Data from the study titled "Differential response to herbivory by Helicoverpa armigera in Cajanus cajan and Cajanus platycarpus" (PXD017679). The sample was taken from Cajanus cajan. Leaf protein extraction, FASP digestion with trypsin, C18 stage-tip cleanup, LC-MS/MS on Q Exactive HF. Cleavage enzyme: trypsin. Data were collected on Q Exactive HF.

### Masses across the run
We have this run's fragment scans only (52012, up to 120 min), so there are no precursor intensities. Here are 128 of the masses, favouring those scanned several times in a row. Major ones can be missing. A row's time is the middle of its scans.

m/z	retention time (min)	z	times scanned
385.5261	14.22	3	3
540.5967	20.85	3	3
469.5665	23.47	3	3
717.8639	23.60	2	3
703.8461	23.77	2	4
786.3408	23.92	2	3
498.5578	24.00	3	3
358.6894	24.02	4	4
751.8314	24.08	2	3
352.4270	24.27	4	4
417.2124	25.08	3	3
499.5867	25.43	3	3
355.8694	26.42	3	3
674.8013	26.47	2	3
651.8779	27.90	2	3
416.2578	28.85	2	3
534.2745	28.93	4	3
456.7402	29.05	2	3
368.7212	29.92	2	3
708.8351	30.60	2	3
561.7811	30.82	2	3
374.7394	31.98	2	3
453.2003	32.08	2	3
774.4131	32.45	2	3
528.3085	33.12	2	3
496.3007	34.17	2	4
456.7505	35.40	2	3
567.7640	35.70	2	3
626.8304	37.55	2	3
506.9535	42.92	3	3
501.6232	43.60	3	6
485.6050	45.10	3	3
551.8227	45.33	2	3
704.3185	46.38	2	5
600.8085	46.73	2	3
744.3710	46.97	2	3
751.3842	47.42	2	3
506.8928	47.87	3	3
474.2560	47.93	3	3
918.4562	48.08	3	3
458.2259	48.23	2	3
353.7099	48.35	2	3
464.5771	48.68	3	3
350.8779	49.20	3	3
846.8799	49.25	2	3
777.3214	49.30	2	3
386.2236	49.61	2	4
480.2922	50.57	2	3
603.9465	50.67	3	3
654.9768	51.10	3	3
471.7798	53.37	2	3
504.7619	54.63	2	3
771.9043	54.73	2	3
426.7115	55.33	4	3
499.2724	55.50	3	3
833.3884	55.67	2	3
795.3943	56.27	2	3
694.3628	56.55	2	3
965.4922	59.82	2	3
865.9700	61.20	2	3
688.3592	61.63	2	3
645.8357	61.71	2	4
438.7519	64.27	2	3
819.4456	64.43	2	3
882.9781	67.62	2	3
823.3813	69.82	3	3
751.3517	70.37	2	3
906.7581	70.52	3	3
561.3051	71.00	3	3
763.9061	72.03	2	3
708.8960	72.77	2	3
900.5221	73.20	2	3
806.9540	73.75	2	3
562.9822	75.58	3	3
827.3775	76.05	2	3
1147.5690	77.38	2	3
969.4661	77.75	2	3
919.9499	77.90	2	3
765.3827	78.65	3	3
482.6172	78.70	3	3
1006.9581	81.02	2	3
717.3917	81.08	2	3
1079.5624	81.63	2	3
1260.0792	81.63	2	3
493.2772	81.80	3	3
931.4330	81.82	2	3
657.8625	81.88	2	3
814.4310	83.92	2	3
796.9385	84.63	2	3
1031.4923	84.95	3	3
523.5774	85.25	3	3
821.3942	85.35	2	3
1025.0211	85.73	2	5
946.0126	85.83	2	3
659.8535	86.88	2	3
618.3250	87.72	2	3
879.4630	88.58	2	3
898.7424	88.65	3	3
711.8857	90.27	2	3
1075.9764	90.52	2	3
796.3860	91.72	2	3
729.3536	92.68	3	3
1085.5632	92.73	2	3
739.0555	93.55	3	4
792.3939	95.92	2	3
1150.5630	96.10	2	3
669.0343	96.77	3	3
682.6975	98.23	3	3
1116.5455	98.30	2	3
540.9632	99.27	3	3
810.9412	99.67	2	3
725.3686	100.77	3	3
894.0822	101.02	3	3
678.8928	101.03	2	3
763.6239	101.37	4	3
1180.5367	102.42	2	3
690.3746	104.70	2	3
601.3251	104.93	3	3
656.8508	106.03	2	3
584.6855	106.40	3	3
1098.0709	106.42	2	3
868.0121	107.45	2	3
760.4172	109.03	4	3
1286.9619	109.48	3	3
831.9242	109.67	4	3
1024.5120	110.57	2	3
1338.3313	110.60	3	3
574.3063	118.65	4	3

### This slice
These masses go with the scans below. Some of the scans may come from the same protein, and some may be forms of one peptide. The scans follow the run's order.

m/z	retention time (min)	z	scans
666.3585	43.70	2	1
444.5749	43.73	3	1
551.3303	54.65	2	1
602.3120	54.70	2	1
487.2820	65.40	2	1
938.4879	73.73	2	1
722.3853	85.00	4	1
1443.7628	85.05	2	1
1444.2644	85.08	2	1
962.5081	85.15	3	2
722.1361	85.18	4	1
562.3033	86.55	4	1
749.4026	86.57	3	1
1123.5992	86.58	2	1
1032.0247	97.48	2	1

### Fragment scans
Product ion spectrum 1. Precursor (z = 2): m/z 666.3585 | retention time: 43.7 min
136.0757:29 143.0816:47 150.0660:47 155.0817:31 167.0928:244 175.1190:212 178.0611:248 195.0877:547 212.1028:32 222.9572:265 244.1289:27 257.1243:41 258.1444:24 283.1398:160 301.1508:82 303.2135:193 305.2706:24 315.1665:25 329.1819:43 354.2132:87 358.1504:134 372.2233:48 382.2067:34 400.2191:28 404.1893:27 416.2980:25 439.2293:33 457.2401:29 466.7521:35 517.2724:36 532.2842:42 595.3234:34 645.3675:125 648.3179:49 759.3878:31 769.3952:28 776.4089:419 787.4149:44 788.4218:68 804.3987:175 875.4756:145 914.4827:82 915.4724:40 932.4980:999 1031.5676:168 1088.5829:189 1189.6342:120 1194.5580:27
Top hit: AATGVGVMLNDRK
Confidence in the match: secure, 99%
From: S-(hydroxymethyl)glutathione dehydrogenase (KK1_009988, A0A151TUM6)
Peak labels: 932.50 = y8+, 776.41 = y6+, 303.21 = y2+, 1088.58 = y10+, 1031.57 = y9+, 283.14 = b4-H2O+, 875.48 = y7+, 645.37 = y5+, 1189.63 = y11+, 301.15 = b4+, 914.48 = b10+, 372.22 = a5+, 143.08 = b2+, 329.18 = internal ATGV, 532.28 = y4+, 915.47 = y8-NH3+, 466.75 = y8++, 595.32 = y11++, 382.21 = b5-H2O+, 439.23 = b6-H2O+, 759.39 = y6-NH3+, 457.24 = b6+, 400.22 = b5+, 244.13 = b3+, 315.17 = internal TGVG, 258.14 = internal TGV

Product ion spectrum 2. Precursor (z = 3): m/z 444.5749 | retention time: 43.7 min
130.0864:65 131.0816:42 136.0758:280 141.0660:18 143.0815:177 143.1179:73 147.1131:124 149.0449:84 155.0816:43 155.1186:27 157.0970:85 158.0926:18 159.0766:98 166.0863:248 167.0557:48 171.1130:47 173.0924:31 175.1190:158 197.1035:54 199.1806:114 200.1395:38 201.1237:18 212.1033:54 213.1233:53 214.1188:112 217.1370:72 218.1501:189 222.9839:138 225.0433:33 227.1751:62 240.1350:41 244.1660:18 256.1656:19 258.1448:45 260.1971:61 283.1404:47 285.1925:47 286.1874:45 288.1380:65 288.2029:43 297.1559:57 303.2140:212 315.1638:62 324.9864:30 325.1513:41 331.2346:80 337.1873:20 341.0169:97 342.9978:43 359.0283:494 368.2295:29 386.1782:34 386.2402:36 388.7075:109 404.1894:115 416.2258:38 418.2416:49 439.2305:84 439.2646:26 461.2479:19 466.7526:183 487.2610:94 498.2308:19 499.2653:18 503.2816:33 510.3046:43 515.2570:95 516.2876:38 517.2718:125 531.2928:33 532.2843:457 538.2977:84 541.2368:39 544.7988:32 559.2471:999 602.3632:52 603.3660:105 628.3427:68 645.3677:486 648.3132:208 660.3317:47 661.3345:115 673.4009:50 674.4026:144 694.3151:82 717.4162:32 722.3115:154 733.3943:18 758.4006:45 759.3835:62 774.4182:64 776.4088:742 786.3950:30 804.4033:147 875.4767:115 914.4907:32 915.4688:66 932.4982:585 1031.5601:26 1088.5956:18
The same neutral mass as scan 1, at another charge and at about the same time. The peaks in common include that scan's y4+, y5+, y6+, y7+, y8+, y8++, y9+ and y10+.
Top hit: AATGVGVMLNDRK
Confidence in the match: secure, 99%
From: S-(hydroxymethyl)glutathione dehydrogenase (KK1_009988, A0A151TUM6)
Peak labels: 776.41 = y6+, 932.50 = y8+, 645.37 = y5+, 532.28 = y4+, 303.21 = y2+, 466.75 = y8++, 143.08 = b2+, 147.11 = y1+, 875.48 = y7+, 214.12 = internal GVG, 388.71 = y6++, 515.26 = y4-NH3+, 538.30 = b7-H2O+, 439.23 = b6-H2O+, 628.34 = y5-NH3+, 915.47 = y8-NH3+, 288.14 = internal GVM, 130.09 = y1-NH3+, 315.16 = internal TGVG, 759.38 = y6-NH3+, 418.24 = y3+, 283.14 = b4-H2O+, 258.14 = internal TGV, 286.19 = y2-NH3+, 758.40 = y6-H2O+, 240.14 = internal TGV-H2O, 516.29 = y9++, 386.18 = internal NDR, 544.80 = y10++, 1031.56 = y9+, 256.17 = internal VGV, 499.27 = internal LNDR, 1088.60 = y10+

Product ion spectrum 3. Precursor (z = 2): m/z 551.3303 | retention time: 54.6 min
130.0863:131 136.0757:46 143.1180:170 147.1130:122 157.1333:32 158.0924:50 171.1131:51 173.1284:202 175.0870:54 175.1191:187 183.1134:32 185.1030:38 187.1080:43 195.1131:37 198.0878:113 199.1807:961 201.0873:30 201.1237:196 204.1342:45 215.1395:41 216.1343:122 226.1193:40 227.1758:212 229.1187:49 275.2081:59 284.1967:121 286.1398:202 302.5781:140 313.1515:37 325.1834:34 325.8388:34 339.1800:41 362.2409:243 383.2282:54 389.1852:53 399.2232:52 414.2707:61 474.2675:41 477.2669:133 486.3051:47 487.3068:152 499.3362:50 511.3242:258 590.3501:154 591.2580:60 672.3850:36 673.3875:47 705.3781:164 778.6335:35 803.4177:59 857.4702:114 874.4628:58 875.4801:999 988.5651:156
Top hit: IIGIDIDSKK
Confidence in the match: secure, 99%
From: S-(hydroxymethyl)glutathione dehydrogenase (KK1_009988, A0A151TUM6)
Peak labels: 875.48 = y8+, 199.18 = a2+, 362.24 = y3+, 227.18 = b2+, 286.14 = internal GID, 201.12 = internal ID-CO, 143.12 = internal IG-CO, 705.38 = y6+, 988.57 = y9+, 590.35 = y5+, 477.27 = y4+, 130.09 = y1-NH3+, 147.11 = y1+, 216.13 = internal SK, 284.20 = b3+, 857.47 = y8-H2O+, 275.21 = y2+, 399.22 = internal IGID, 171.11 = internal IG, 229.12 = internal ID

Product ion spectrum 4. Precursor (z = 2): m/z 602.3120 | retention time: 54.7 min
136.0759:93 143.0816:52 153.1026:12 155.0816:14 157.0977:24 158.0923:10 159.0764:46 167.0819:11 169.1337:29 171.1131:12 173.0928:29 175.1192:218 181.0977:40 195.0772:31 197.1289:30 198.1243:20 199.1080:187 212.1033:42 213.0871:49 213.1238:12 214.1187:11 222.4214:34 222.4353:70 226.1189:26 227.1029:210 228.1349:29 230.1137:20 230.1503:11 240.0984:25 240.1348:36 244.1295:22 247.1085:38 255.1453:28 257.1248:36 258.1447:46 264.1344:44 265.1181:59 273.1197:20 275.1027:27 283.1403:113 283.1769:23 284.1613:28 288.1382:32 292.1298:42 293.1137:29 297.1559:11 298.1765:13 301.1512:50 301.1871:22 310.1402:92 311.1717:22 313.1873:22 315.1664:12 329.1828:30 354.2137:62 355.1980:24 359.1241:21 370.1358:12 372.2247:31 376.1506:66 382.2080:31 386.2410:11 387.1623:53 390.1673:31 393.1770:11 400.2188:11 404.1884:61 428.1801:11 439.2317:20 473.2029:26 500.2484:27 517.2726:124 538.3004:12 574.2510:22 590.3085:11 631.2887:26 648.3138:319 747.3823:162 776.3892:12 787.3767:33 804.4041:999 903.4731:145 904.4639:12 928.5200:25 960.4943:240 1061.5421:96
Relative to scan 1, the neutral mass is about 128.09 Da lighter. The peaks in common include that scan's b2+, b3+, b4+ and b5+. Shifted by that mass: scan 1's y2+ to 175.12 (y1+ here), y4+ to 404.19 (y3+ here), y5+ to 517.27 (y4+ here), y6+ to 648.31 (y5+ here), y7+ to 747.38 (y6+ here).
Top hit: AATGVGVMLNDR
Confidence in the match: secure, 99%
From: S-(hydroxymethyl)glutathione dehydrogenase (KK1_009988, A0A151TUM6)
Peak labels: 804.40 = y7+, 648.31 = y5+, 960.49 = y9+, 175.12 = y1+, 747.38 = y6+, 903.47 = y8+, 517.27 = y4+, 283.14 = b4-H2O+, 1061.54 = y10+, 404.19 = y3+, 387.16 = y3-NH3+, 143.08 = b2+, 301.15 = b4+, 159.08 = internal TG, 258.14 = internal TGV, 212.10 = internal ATG-H2O, 240.13 = internal TGV-H2O, 787.38 = y7-NH3+, 288.14 = internal GVM, 382.21 = b5-H2O+, 372.22 = a5+, 329.18 = internal ATGV, 173.09 = internal AT, 228.13 = internal LN, 500.25 = y4-NH3+, 226.12 = b3-H2O+, 631.29 = y5-NH3+, 157.10 = internal GV, 244.13 = b3+, 313.19 = internal GVGV, 439.23 = b6-H2O+, 230.11 = internal ATG, 273.12 = y2-NH3+, 155.08 = internal AT-H2O, 538.30 = b7-H2O+, 315.17 = internal TGVG, 214.12 = internal GVG, 400.22 = b5+, 158.09 = y1-NH3+

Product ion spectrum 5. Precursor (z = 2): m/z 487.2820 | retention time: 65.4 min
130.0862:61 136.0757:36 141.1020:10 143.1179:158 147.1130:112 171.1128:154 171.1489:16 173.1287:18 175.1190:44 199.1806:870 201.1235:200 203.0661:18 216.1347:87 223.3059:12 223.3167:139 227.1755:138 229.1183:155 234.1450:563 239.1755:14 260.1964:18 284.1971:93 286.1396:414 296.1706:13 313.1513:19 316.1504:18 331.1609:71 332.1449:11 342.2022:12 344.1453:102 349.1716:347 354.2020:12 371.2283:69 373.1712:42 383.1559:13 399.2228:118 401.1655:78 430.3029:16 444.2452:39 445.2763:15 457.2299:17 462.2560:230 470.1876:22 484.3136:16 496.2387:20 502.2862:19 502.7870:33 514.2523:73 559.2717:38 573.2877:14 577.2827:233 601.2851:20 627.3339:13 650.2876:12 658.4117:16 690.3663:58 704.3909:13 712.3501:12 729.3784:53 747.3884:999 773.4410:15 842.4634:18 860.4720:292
Relative to scan 3, this peptide measures about 128.10 Da lighter. Shared peaks include that scan's b2+, b3+ and y1+. Moved by the same mass: scan 3's y3+ to 234.15 (y2+ here), y4+ to 349.17 (y3+ here), y5+ to 462.26 (y4+ here), y6+ to 577.28 (y5+ here), y8+ to 747.39 (y7+ here).
Top hit: IIGIDIDSK
Confidence in the match: secure, 99%
From: S-(hydroxymethyl)glutathione dehydrogenase (KK1_009988, A0A151TUM6)
Peak labels: 747.39 = y7+, 199.18 = a2+, 234.15 = y2+, 286.14 = internal GID, 349.17 = y3+, 860.47 = y8+, 577.28 = y5+, 462.26 = y4+, 201.12 = internal ID-CO, 143.12 = internal IG-CO, 229.12 = internal ID, 171.11 = internal IG, 227.18 = b2+, 399.22 = internal IGID, 147.11 = y1+, 344.15 = internal DID, 284.20 = b3+, 216.13 = y2-H2O+, 331.16 = y3-H2O+, 130.09 = y1-NH3+, 690.37 = y6+, 729.38 = y7-H2O+, 444.25 = y4-H2O+, 559.27 = y5-H2O+, 316.15 = internal IDS, 203.07 = internal DS, 842.46 = y8-H2O+, 457.23 = internal IDID, 342.20 = internal IDI, 332.14 = y3-NH3+

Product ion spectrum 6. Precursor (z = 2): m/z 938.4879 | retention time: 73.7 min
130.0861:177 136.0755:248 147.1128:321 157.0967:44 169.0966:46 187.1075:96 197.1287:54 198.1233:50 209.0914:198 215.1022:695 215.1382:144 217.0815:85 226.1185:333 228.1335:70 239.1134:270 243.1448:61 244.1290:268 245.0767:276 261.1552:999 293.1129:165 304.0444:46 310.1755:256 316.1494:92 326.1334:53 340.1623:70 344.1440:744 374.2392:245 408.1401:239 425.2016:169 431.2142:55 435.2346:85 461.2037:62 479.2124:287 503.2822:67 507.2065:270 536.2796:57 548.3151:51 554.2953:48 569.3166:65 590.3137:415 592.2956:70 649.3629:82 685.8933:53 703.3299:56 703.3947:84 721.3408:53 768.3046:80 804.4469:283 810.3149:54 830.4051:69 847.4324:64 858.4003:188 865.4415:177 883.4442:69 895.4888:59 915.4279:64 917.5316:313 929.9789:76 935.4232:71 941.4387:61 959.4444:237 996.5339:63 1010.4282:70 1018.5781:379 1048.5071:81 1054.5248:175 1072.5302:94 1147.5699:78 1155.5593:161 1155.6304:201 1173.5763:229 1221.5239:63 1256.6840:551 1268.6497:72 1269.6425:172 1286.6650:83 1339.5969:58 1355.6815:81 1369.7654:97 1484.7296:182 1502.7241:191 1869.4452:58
Top hit: VDEYITHTLTLSEINK
Confidence in the match: secure, 99%
From: S-(hydroxymethyl)glutathione dehydrogenase (KK1_009988, A0A151TUM6)
Peak labels: 261.16 = y2+, 344.14 = b3+, 215.10 = b2+, 1256.68 = y11+, 590.31 = y5+, 1018.58 = y9+, 147.11 = y1+, 917.53 = y8+, 479.21 = a4+, 804.45 = y7+, 245.08 = internal DE, 239.11 = internal TH, 507.21 = b4+, 244.13 = y2-NH3+, 136.08 = imm(Y), 374.24 = y3+, 408.14 = internal DEY, 959.44 = b8+, 1173.58 = b10+, 1155.63 = y10+, 1502.72 = b13+, 858.40 = b7+, 1484.73 = b13-H2O+, 130.09 = y1-NH3+, 865.44 = b15++, 1054.52 = b9-H2O+, 293.11 = internal EY, 1155.56 = b10-H2O+, 215.14 = internal IT, 1369.77 = y12+, 187.11 = a2+, 1072.53 = b9+, 316.15 = a3+, 217.08 = internal SE, 703.39 = y6+, 1286.67 = b11+, 1355.68 = b12-H2O+, 929.98 = p-NH3++, 1268.65 = b11-H2O+, 340.16 = internal THT, 228.13 = internal IN, 830.41 = a7+, 503.28 = y4+, 569.32 = y10-H2O++, 243.14 = y2-H2O+, 941.44 = b8-H2O+, 703.33 = b6-H2O+, 431.21 = internal TLSE, 197.13 = internal IT-H2O, 326.13 = b3-H2O+, 721.34 = b6+

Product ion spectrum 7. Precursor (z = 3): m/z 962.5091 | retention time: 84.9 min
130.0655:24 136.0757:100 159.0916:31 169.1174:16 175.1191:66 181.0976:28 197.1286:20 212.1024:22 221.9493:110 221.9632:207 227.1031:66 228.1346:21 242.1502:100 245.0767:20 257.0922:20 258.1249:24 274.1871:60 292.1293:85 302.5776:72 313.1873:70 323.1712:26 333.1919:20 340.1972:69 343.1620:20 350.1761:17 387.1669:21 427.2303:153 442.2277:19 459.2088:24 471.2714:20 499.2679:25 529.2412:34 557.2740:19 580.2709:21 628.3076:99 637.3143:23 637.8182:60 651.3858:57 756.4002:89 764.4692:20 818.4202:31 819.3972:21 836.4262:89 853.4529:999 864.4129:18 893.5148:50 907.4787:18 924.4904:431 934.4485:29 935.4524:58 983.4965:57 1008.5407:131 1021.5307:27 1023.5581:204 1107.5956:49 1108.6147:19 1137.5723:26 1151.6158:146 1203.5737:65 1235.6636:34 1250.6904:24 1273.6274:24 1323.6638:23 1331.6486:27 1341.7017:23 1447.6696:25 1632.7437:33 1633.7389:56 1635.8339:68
Top hit: AAVAWEPNKPLTIEDVQVAPPQAGEVR
Confidence in the match: probable, 90%
From: S-(hydroxymethyl)glutathione dehydrogenase (KK1_009988, A0A151TUM6)
Peak labels: 853.45 = y8+, 924.49 = y9+, 1023.56 = y10+, 427.23 = y8++, 1151.62 = y11+, 242.15 = b3+, 628.31 = b6+, 756.40 = y7+, 836.43 = y8-NH3+, 313.19 = b4+, 340.20 = internal PNK, 1635.83 = b15+, 175.12 = y1+, 227.10 = internal EP, 274.19 = y2+, 651.39 = internal PNKPLT, 818.42 = b15++, 159.09 = imm(W), 323.17 = internal PPQ, 499.27 = b5+, 459.21 = internal TIED, 1250.69 = y12+, 258.12 = internal AW, 212.10 = internal PN, 580.27 = internal PPQAGE, 387.17 = internal AWE, 228.13 = internal VQ, 245.08 = internal ED, 471.27 = a5+, 343.16 = internal DVQ, 442.23 = internal DVQV

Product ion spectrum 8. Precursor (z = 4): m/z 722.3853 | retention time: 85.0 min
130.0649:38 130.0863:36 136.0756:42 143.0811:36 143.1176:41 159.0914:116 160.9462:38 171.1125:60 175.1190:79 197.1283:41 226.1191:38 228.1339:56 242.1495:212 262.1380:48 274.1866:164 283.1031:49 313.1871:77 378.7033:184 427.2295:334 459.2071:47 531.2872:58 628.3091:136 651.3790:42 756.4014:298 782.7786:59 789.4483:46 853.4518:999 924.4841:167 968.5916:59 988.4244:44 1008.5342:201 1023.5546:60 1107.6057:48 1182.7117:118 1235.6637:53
Top hit: AAVAWEPNKPLTIEDVQVAPPQAGEVR with an M+1 precursor
Confidence in the match: probable, 90%
From: S-(hydroxymethyl)glutathione dehydrogenase (KK1_009988, A0A151TUM6)
Peak labels: 853.45 = y8+, 427.23 = y8++, 756.40 = y7+, 242.15 = b3+, 378.70 = y7++, 924.48 = y9+, 274.19 = y2+, 628.31 = b6+, 159.09 = imm(W), 175.12 = y1+, 313.19 = b4+, 1023.55 = y10+, 171.11 = internal AV, 531.29 = y5+, 228.13 = internal VQ, 459.21 = internal TIED, 651.38 = internal PNKPLT, 143.12 = internal AV-CO, 226.12 = internal PQ, 143.08 = b2+

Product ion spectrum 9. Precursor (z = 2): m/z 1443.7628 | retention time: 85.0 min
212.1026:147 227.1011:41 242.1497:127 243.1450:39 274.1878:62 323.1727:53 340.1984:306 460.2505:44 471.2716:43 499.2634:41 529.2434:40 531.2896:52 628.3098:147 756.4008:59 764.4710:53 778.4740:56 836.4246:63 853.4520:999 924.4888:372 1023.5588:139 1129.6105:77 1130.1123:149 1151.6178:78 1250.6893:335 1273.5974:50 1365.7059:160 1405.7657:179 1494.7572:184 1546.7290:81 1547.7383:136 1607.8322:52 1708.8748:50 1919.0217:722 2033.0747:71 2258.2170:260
Top hit: AAVAWEPNKPLTIEDVQVAPPQAGEVR with an M+1 precursor
Confidence in the match: secure, 99%
From: S-(hydroxymethyl)glutathione dehydrogenase (KK1_009988, A0A151TUM6)
Peak labels: 853.45 = y8+, 1919.02 = y18+, 924.49 = y9+, 1250.69 = y12+, 340.20 = internal PNK, 2258.22 = y21+, 1494.76 = y14+, 1365.71 = y13+, 1130.11 = y21++ M+1, 212.10 = internal PN, 628.31 = b6+, 1023.56 = y10+, 242.15 = b3+, 1151.62 = y11+, 1129.61 = y21++, 2033.07 = b19+, 836.42 = y8-NH3+, 274.19 = y2+, 756.40 = y7+, 323.17 = internal PPQ, 1607.83 = y15+, 531.29 = y5+, 1708.87 = y16+, 460.25 = y4+, 471.27 = a5+, 227.10 = internal EP, 499.26 = b5+, 243.15 = internal NK

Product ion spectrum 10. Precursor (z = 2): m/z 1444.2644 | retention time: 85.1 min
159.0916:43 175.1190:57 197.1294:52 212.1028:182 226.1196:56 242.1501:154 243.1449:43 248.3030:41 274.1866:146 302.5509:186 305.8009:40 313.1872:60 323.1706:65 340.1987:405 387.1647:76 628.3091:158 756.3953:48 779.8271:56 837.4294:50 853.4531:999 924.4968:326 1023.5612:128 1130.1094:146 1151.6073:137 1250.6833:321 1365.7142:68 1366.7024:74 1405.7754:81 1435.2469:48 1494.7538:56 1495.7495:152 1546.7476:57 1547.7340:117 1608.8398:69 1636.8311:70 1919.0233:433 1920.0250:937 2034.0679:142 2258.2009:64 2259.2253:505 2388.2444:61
Top hit: AAVAWEPN(deam)KPLTIEDVQVAPPQAGEVR with an M+1 precursor
Confidence in the match: probable, 90%
From: S-(hydroxymethyl)glutathione dehydrogenase (KK1_009988, A0A151TUM6)
Peak labels: 853.45 = y8+, 1920.03 = y18+ M+1, 2259.23 = y21+, 1919.02 = y18+, 924.50 = y9+, 1250.68 = y12+, 628.31 = b6+, 242.15 = b3+, 1495.75 = y14+ M+1, 274.19 = y2+, 1130.11 = y21++, 2034.07 = b19+, 1151.61 = y11+, 1023.56 = y10+, 387.16 = internal AWE, 1636.83 = b15+, 1365.71 = y13+, 323.17 = internal PPQ, 2388.24 = y22+, 313.19 = b4+, 175.12 = y1+, 226.12 = internal PQ, 1494.75 = y14+, 1435.25 = p-NH3++, 756.40 = y7+, 159.09 = imm(W)

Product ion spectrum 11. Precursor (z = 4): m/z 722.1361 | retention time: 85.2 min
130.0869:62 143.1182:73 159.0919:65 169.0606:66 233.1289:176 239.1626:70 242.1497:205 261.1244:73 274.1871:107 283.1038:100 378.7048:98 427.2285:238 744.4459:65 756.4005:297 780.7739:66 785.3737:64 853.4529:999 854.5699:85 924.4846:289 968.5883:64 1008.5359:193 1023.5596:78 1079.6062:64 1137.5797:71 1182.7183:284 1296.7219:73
The same neutral mass as scan 7, in a different charge state and at about the same time. Shared peaks include that scan's b3+, y2+, y7+, y8+, y8++, y9+ and y10+.
Top hit: AAVAWEPNKPLTIEDVQVAPPQAGEVR
Confidence in the match: uncertain, 60%
Alternatives: none of these [uncertain, 40%]
From: S-(hydroxymethyl)glutathione dehydrogenase (KK1_009988, A0A151TUM6), if the peptide is right
Peak labels: 853.45 = y8+, 756.40 = y7+, 924.48 = y9+, 427.23 = y8++, 242.15 = b3+, 274.19 = y2+, 378.70 = y7++, 1023.56 = y10+, 159.09 = imm(W)

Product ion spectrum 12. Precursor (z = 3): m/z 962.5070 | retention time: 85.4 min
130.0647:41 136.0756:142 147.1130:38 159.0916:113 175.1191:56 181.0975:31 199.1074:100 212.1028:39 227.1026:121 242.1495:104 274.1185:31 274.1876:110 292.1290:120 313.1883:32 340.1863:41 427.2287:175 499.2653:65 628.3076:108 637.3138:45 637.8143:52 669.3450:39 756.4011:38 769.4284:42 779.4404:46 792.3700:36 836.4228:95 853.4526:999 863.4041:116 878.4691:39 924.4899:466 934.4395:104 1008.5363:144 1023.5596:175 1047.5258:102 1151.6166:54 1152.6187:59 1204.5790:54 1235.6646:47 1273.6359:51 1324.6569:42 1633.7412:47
Same precursor as scan 7. Shared peaks include scan 7's y1+, y2+, y7+, y8+, y8++, y9+, y10+ and y11+.
Top hit: AAVAWEPNKPLTIEDVQVAPPQAGEVR
Confidence in the match: probable, 90%
From: S-(hydroxymethyl)glutathione dehydrogenase (KK1_009988, A0A151TUM6)
Peak labels: 853.45 = y8+, 924.49 = y9+, 1023.56 = y10+, 427.23 = y8++, 227.10 = internal EP, 159.09 = imm(W), 274.19 = y2+, 628.31 = b6+, 242.15 = b3+, 1047.53 = b10-NH3+, 199.11 = internal EP-CO, 836.42 = y8-NH3+, 499.27 = b5+, 1152.62 = y11+ M+1, 175.12 = y1+, 1151.62 = y11+, 669.35 = internal PLTIED, 212.10 = internal PN, 756.40 = y7+, 313.19 = b4+

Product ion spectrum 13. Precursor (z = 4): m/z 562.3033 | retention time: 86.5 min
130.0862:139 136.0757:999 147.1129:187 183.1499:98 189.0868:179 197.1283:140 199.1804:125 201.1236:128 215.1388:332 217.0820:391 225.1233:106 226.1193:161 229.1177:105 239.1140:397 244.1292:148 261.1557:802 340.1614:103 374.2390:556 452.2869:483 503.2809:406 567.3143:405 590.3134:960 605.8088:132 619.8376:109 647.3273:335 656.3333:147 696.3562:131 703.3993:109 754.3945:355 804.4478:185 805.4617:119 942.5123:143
Compared with scan 6, this peptide measures about 370.22 Da heavier. The peaks in common include that scan's y1+, y2+, y3+, y4+, y5+, y6+ and y7+.
Top hit: EIKVDEYITHTLTLSEINK
Confidence in the match: probable, 90%
From: S-(hydroxymethyl)glutathione dehydrogenase (KK1_009988, A0A151TUM6)
Peak labels: 136.08 = imm(Y), 590.31 = y5+, 261.16 = y2+, 374.24 = y3+, 452.29 = b4-H2O+, 503.28 = y4+, 567.31 = b5-H2O+, 239.11 = internal TH, 217.08 = internal SE, 215.14 = a2+, 147.11 = y1+, 804.45 = y7+, 189.09 = internal SE-CO, 244.13 = y2-NH3+, 656.33 = b11-H2O++, 130.09 = y1-NH3+, 605.81 = b10-H2O++, 696.36 = b6-H2O+, 201.12 = internal LS, 619.84 = y11-H2O++, 703.40 = y6+, 225.12 = b2-H2O+, 340.16 = internal THT

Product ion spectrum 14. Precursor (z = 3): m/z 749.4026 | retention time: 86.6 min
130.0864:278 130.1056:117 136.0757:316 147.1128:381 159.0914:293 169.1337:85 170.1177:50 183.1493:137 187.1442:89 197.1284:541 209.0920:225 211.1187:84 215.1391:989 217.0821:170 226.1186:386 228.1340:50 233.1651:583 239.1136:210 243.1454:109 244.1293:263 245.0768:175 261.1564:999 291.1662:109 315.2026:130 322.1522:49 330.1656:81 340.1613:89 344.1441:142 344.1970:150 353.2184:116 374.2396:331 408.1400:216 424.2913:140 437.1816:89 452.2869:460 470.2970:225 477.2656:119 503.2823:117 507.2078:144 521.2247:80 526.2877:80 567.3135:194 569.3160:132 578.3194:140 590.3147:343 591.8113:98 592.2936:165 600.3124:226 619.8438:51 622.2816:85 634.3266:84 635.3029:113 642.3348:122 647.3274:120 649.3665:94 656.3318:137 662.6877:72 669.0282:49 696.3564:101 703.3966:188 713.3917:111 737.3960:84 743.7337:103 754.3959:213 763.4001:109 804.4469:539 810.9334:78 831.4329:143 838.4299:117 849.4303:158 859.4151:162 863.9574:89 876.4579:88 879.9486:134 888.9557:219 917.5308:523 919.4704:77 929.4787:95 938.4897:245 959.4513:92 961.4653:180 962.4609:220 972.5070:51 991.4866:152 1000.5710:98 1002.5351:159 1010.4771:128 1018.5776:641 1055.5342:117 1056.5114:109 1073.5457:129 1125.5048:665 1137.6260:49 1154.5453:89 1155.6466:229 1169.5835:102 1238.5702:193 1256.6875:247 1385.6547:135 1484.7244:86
The same neutral mass as scan 13, at another charge and at about the same time. Recurring here: that scan's y1+, y2+, y3+, y4+, y5+, y6+ and y7+.
Top hit: EIKVDEYITHTLTLSEINK
Confidence in the match: secure, 99%
From: S-(hydroxymethyl)glutathione dehydrogenase (KK1_009988, A0A151TUM6)
Peak labels: 261.16 = y2+, 215.14 = a2+, 1018.58 = y9+, 804.45 = y7+, 917.53 = y8+, 452.29 = b4-H2O+, 147.11 = y1+, 590.31 = y5+, 374.24 = y3+, 136.08 = imm(Y), 130.09 = y1-NH3+, 244.13 = y2-NH3+, 1256.69 = y11+, 938.49 = y16++, 1155.65 = y10+, 470.30 = b4+, 888.96 = y15++, 408.14 = internal DEY, 239.11 = internal TH, 567.31 = b5-H2O+, 703.40 = y6+, 245.08 = internal DE, 217.08 = internal SE, 859.42 = b7-H2O+, 1002.54 = y17++, 507.21 = internal VDEY, 831.43 = y14++, 344.14 = internal VDE, 578.32 = y10++, 656.33 = b11-H2O++, 879.95 = y15-H2O++, 569.32 = y10-H2O++, 1073.55 = b9-H2O+, 503.28 = y4+, 353.22 = b3-H2O+, 763.40 = b13-H2O++, 243.15 = y2-H2O+, 743.73 = p-NH3+++, 696.36 = b6-H2O+, 1000.57 = y9-H2O+, 929.48 = y16-H2O++, 340.16 = internal THT, 211.12 = internal TH-CO, 330.17 = internal LSE, 521.22 = internal DEYI, 619.84 = y11-H2O++, 972.51 = b8-H2O+, 228.13 = internal IN, 322.15 = internal THT-H2O, 1137.63 = y10-H2O+

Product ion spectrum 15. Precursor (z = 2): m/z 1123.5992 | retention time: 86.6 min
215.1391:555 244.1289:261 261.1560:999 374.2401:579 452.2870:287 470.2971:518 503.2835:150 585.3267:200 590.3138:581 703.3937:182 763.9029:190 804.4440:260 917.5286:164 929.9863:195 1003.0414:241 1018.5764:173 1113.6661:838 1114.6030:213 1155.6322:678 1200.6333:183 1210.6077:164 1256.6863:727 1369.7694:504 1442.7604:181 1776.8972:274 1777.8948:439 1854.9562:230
The same neutral mass as scan 13, at another charge and at about the same time. Recurring here: that scan's y2+, y3+, y4+, y5+, y6+ and y7+.
Top hit: EIKVDEYITHTLTLSEINK
Confidence in the match: secure, 99%
From: S-(hydroxymethyl)glutathione dehydrogenase (KK1_009988, A0A151TUM6)
Peak labels: 261.16 = y2+, 1256.69 = y11+, 1155.63 = y10+, 590.31 = y5+, 374.24 = y3+, 215.14 = a2+, 470.30 = b4+, 1369.77 = y12+, 1777.89 = y15+ M+1, 452.29 = b4-H2O+, 1776.90 = y15+, 244.13 = y2-NH3+, 804.44 = y7+, 1854.96 = b16-H2O+, 1114.60 = p-H2O++, 585.33 = b5+, 929.99 = y16-NH3++, 703.39 = y6+, 1442.76 = b12+, 1018.58 = y9+, 917.53 = y8+, 1210.61 = b10-H2O+, 503.28 = y4+

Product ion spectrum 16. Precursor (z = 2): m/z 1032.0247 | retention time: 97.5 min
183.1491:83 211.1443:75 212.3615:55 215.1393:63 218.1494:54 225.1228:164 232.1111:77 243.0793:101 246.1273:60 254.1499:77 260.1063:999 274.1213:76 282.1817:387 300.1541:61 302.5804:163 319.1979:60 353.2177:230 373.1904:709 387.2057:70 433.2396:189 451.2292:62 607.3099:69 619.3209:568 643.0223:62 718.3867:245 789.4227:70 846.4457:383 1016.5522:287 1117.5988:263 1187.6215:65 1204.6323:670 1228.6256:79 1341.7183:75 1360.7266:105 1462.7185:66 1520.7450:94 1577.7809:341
Top hit: VC(cam)LLGC(cam)GVSTGLGAVWNTAK
Confidence in the match: secure, 99%
From: S-(hydroxymethyl)glutathione dehydrogenase (KK1_009988, A0A151TUM6)
Peak labels: 260.11 = b2+, 373.19 = b3+, 1204.63 = y12+, 619.32 = y5+, 846.45 = y8+, 1577.78 = y16+, 1016.55 = y10+, 1117.60 = y11+, 718.39 = y6+, 433.24 = y4+, 1360.73 = y14+, 1520.75 = y15+, 232.11 = a2+, 274.12 = internal C(cam)L, 789.42 = y7+, 387.21 = internal C(cam)LL, 246.13 = internal C(cam)L-CO, 319.20 = y3+, 218.15 = y2+

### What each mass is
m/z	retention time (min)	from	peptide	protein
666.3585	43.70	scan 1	AATGVGVMLNDRK	S-(hydroxymethyl)glutathione dehydrogenase (A0A151TUM6)
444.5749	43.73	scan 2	AATGVGVMLNDRK	S-(hydroxymethyl)glutathione dehydrogenase (A0A151TUM6)
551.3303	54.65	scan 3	IIGIDIDSKK	S-(hydroxymethyl)glutathione dehydrogenase (A0A151TUM6)
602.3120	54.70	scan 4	AATGVGVMLNDR	S-(hydroxymethyl)glutathione dehydrogenase (A0A151TUM6)
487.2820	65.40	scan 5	IIGIDIDSK	S-(hydroxymethyl)glutathione dehydrogenase (A0A151TUM6)
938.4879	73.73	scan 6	VDEYITHTLTLSEINK	S-(hydroxymethyl)glutathione dehydrogenase (A0A151TUM6)
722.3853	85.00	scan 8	AAVAWEPNKPLTIEDVQVAPPQAGEVR with an M+1 precursor	S-(hydroxymethyl)glutathione dehydrogenase (A0A151TUM6)
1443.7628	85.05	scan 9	AAVAWEPNKPLTIEDVQVAPPQAGEVR with an M+1 precursor	S-(hydroxymethyl)glutathione dehydrogenase (A0A151TUM6)
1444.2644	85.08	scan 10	AAVAWEPN(deam)KPLTIEDVQVAPPQAGEVR with an M+1 precursor	S-(hydroxymethyl)glutathione dehydrogenase (A0A151TUM6)
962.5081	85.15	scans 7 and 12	AAVAWEPNKPLTIEDVQVAPPQAGEVR	S-(hydroxymethyl)glutathione dehydrogenase (A0A151TUM6)
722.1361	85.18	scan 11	AAVAWEPNKPLTIEDVQVAPPQAGEVR (uncertain)	S-(hydroxymethyl)glutathione dehydrogenase (A0A151TUM6), if the peptide is right
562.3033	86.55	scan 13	EIKVDEYITHTLTLSEINK	S-(hydroxymethyl)glutathione dehydrogenase (A0A151TUM6)
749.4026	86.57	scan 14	EIKVDEYITHTLTLSEINK	S-(hydroxymethyl)glutathione dehydrogenase (A0A151TUM6)
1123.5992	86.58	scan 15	EIKVDEYITHTLTLSEINK	S-(hydroxymethyl)glutathione dehydrogenase (A0A151TUM6)
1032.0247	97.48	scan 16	VC(cam)LLGC(cam)GVSTGLGAVWNTAK	S-(hydroxymethyl)glutathione dehydrogenase (A0A151TUM6)

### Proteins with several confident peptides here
- Scans 1, 2, 3, 4, 5, 6, 7, 8, 9, 10, 12, 13, 14, 15 and 16: 8 peptides of S-(hydroxymethyl)glutathione dehydrogenase (KK1_009988, A0A151TUM6). These scans cover residues 12-38, 118-130, 172-191, 222-231 and 342-360 of its 379 residues. Scan 11 may belong here too.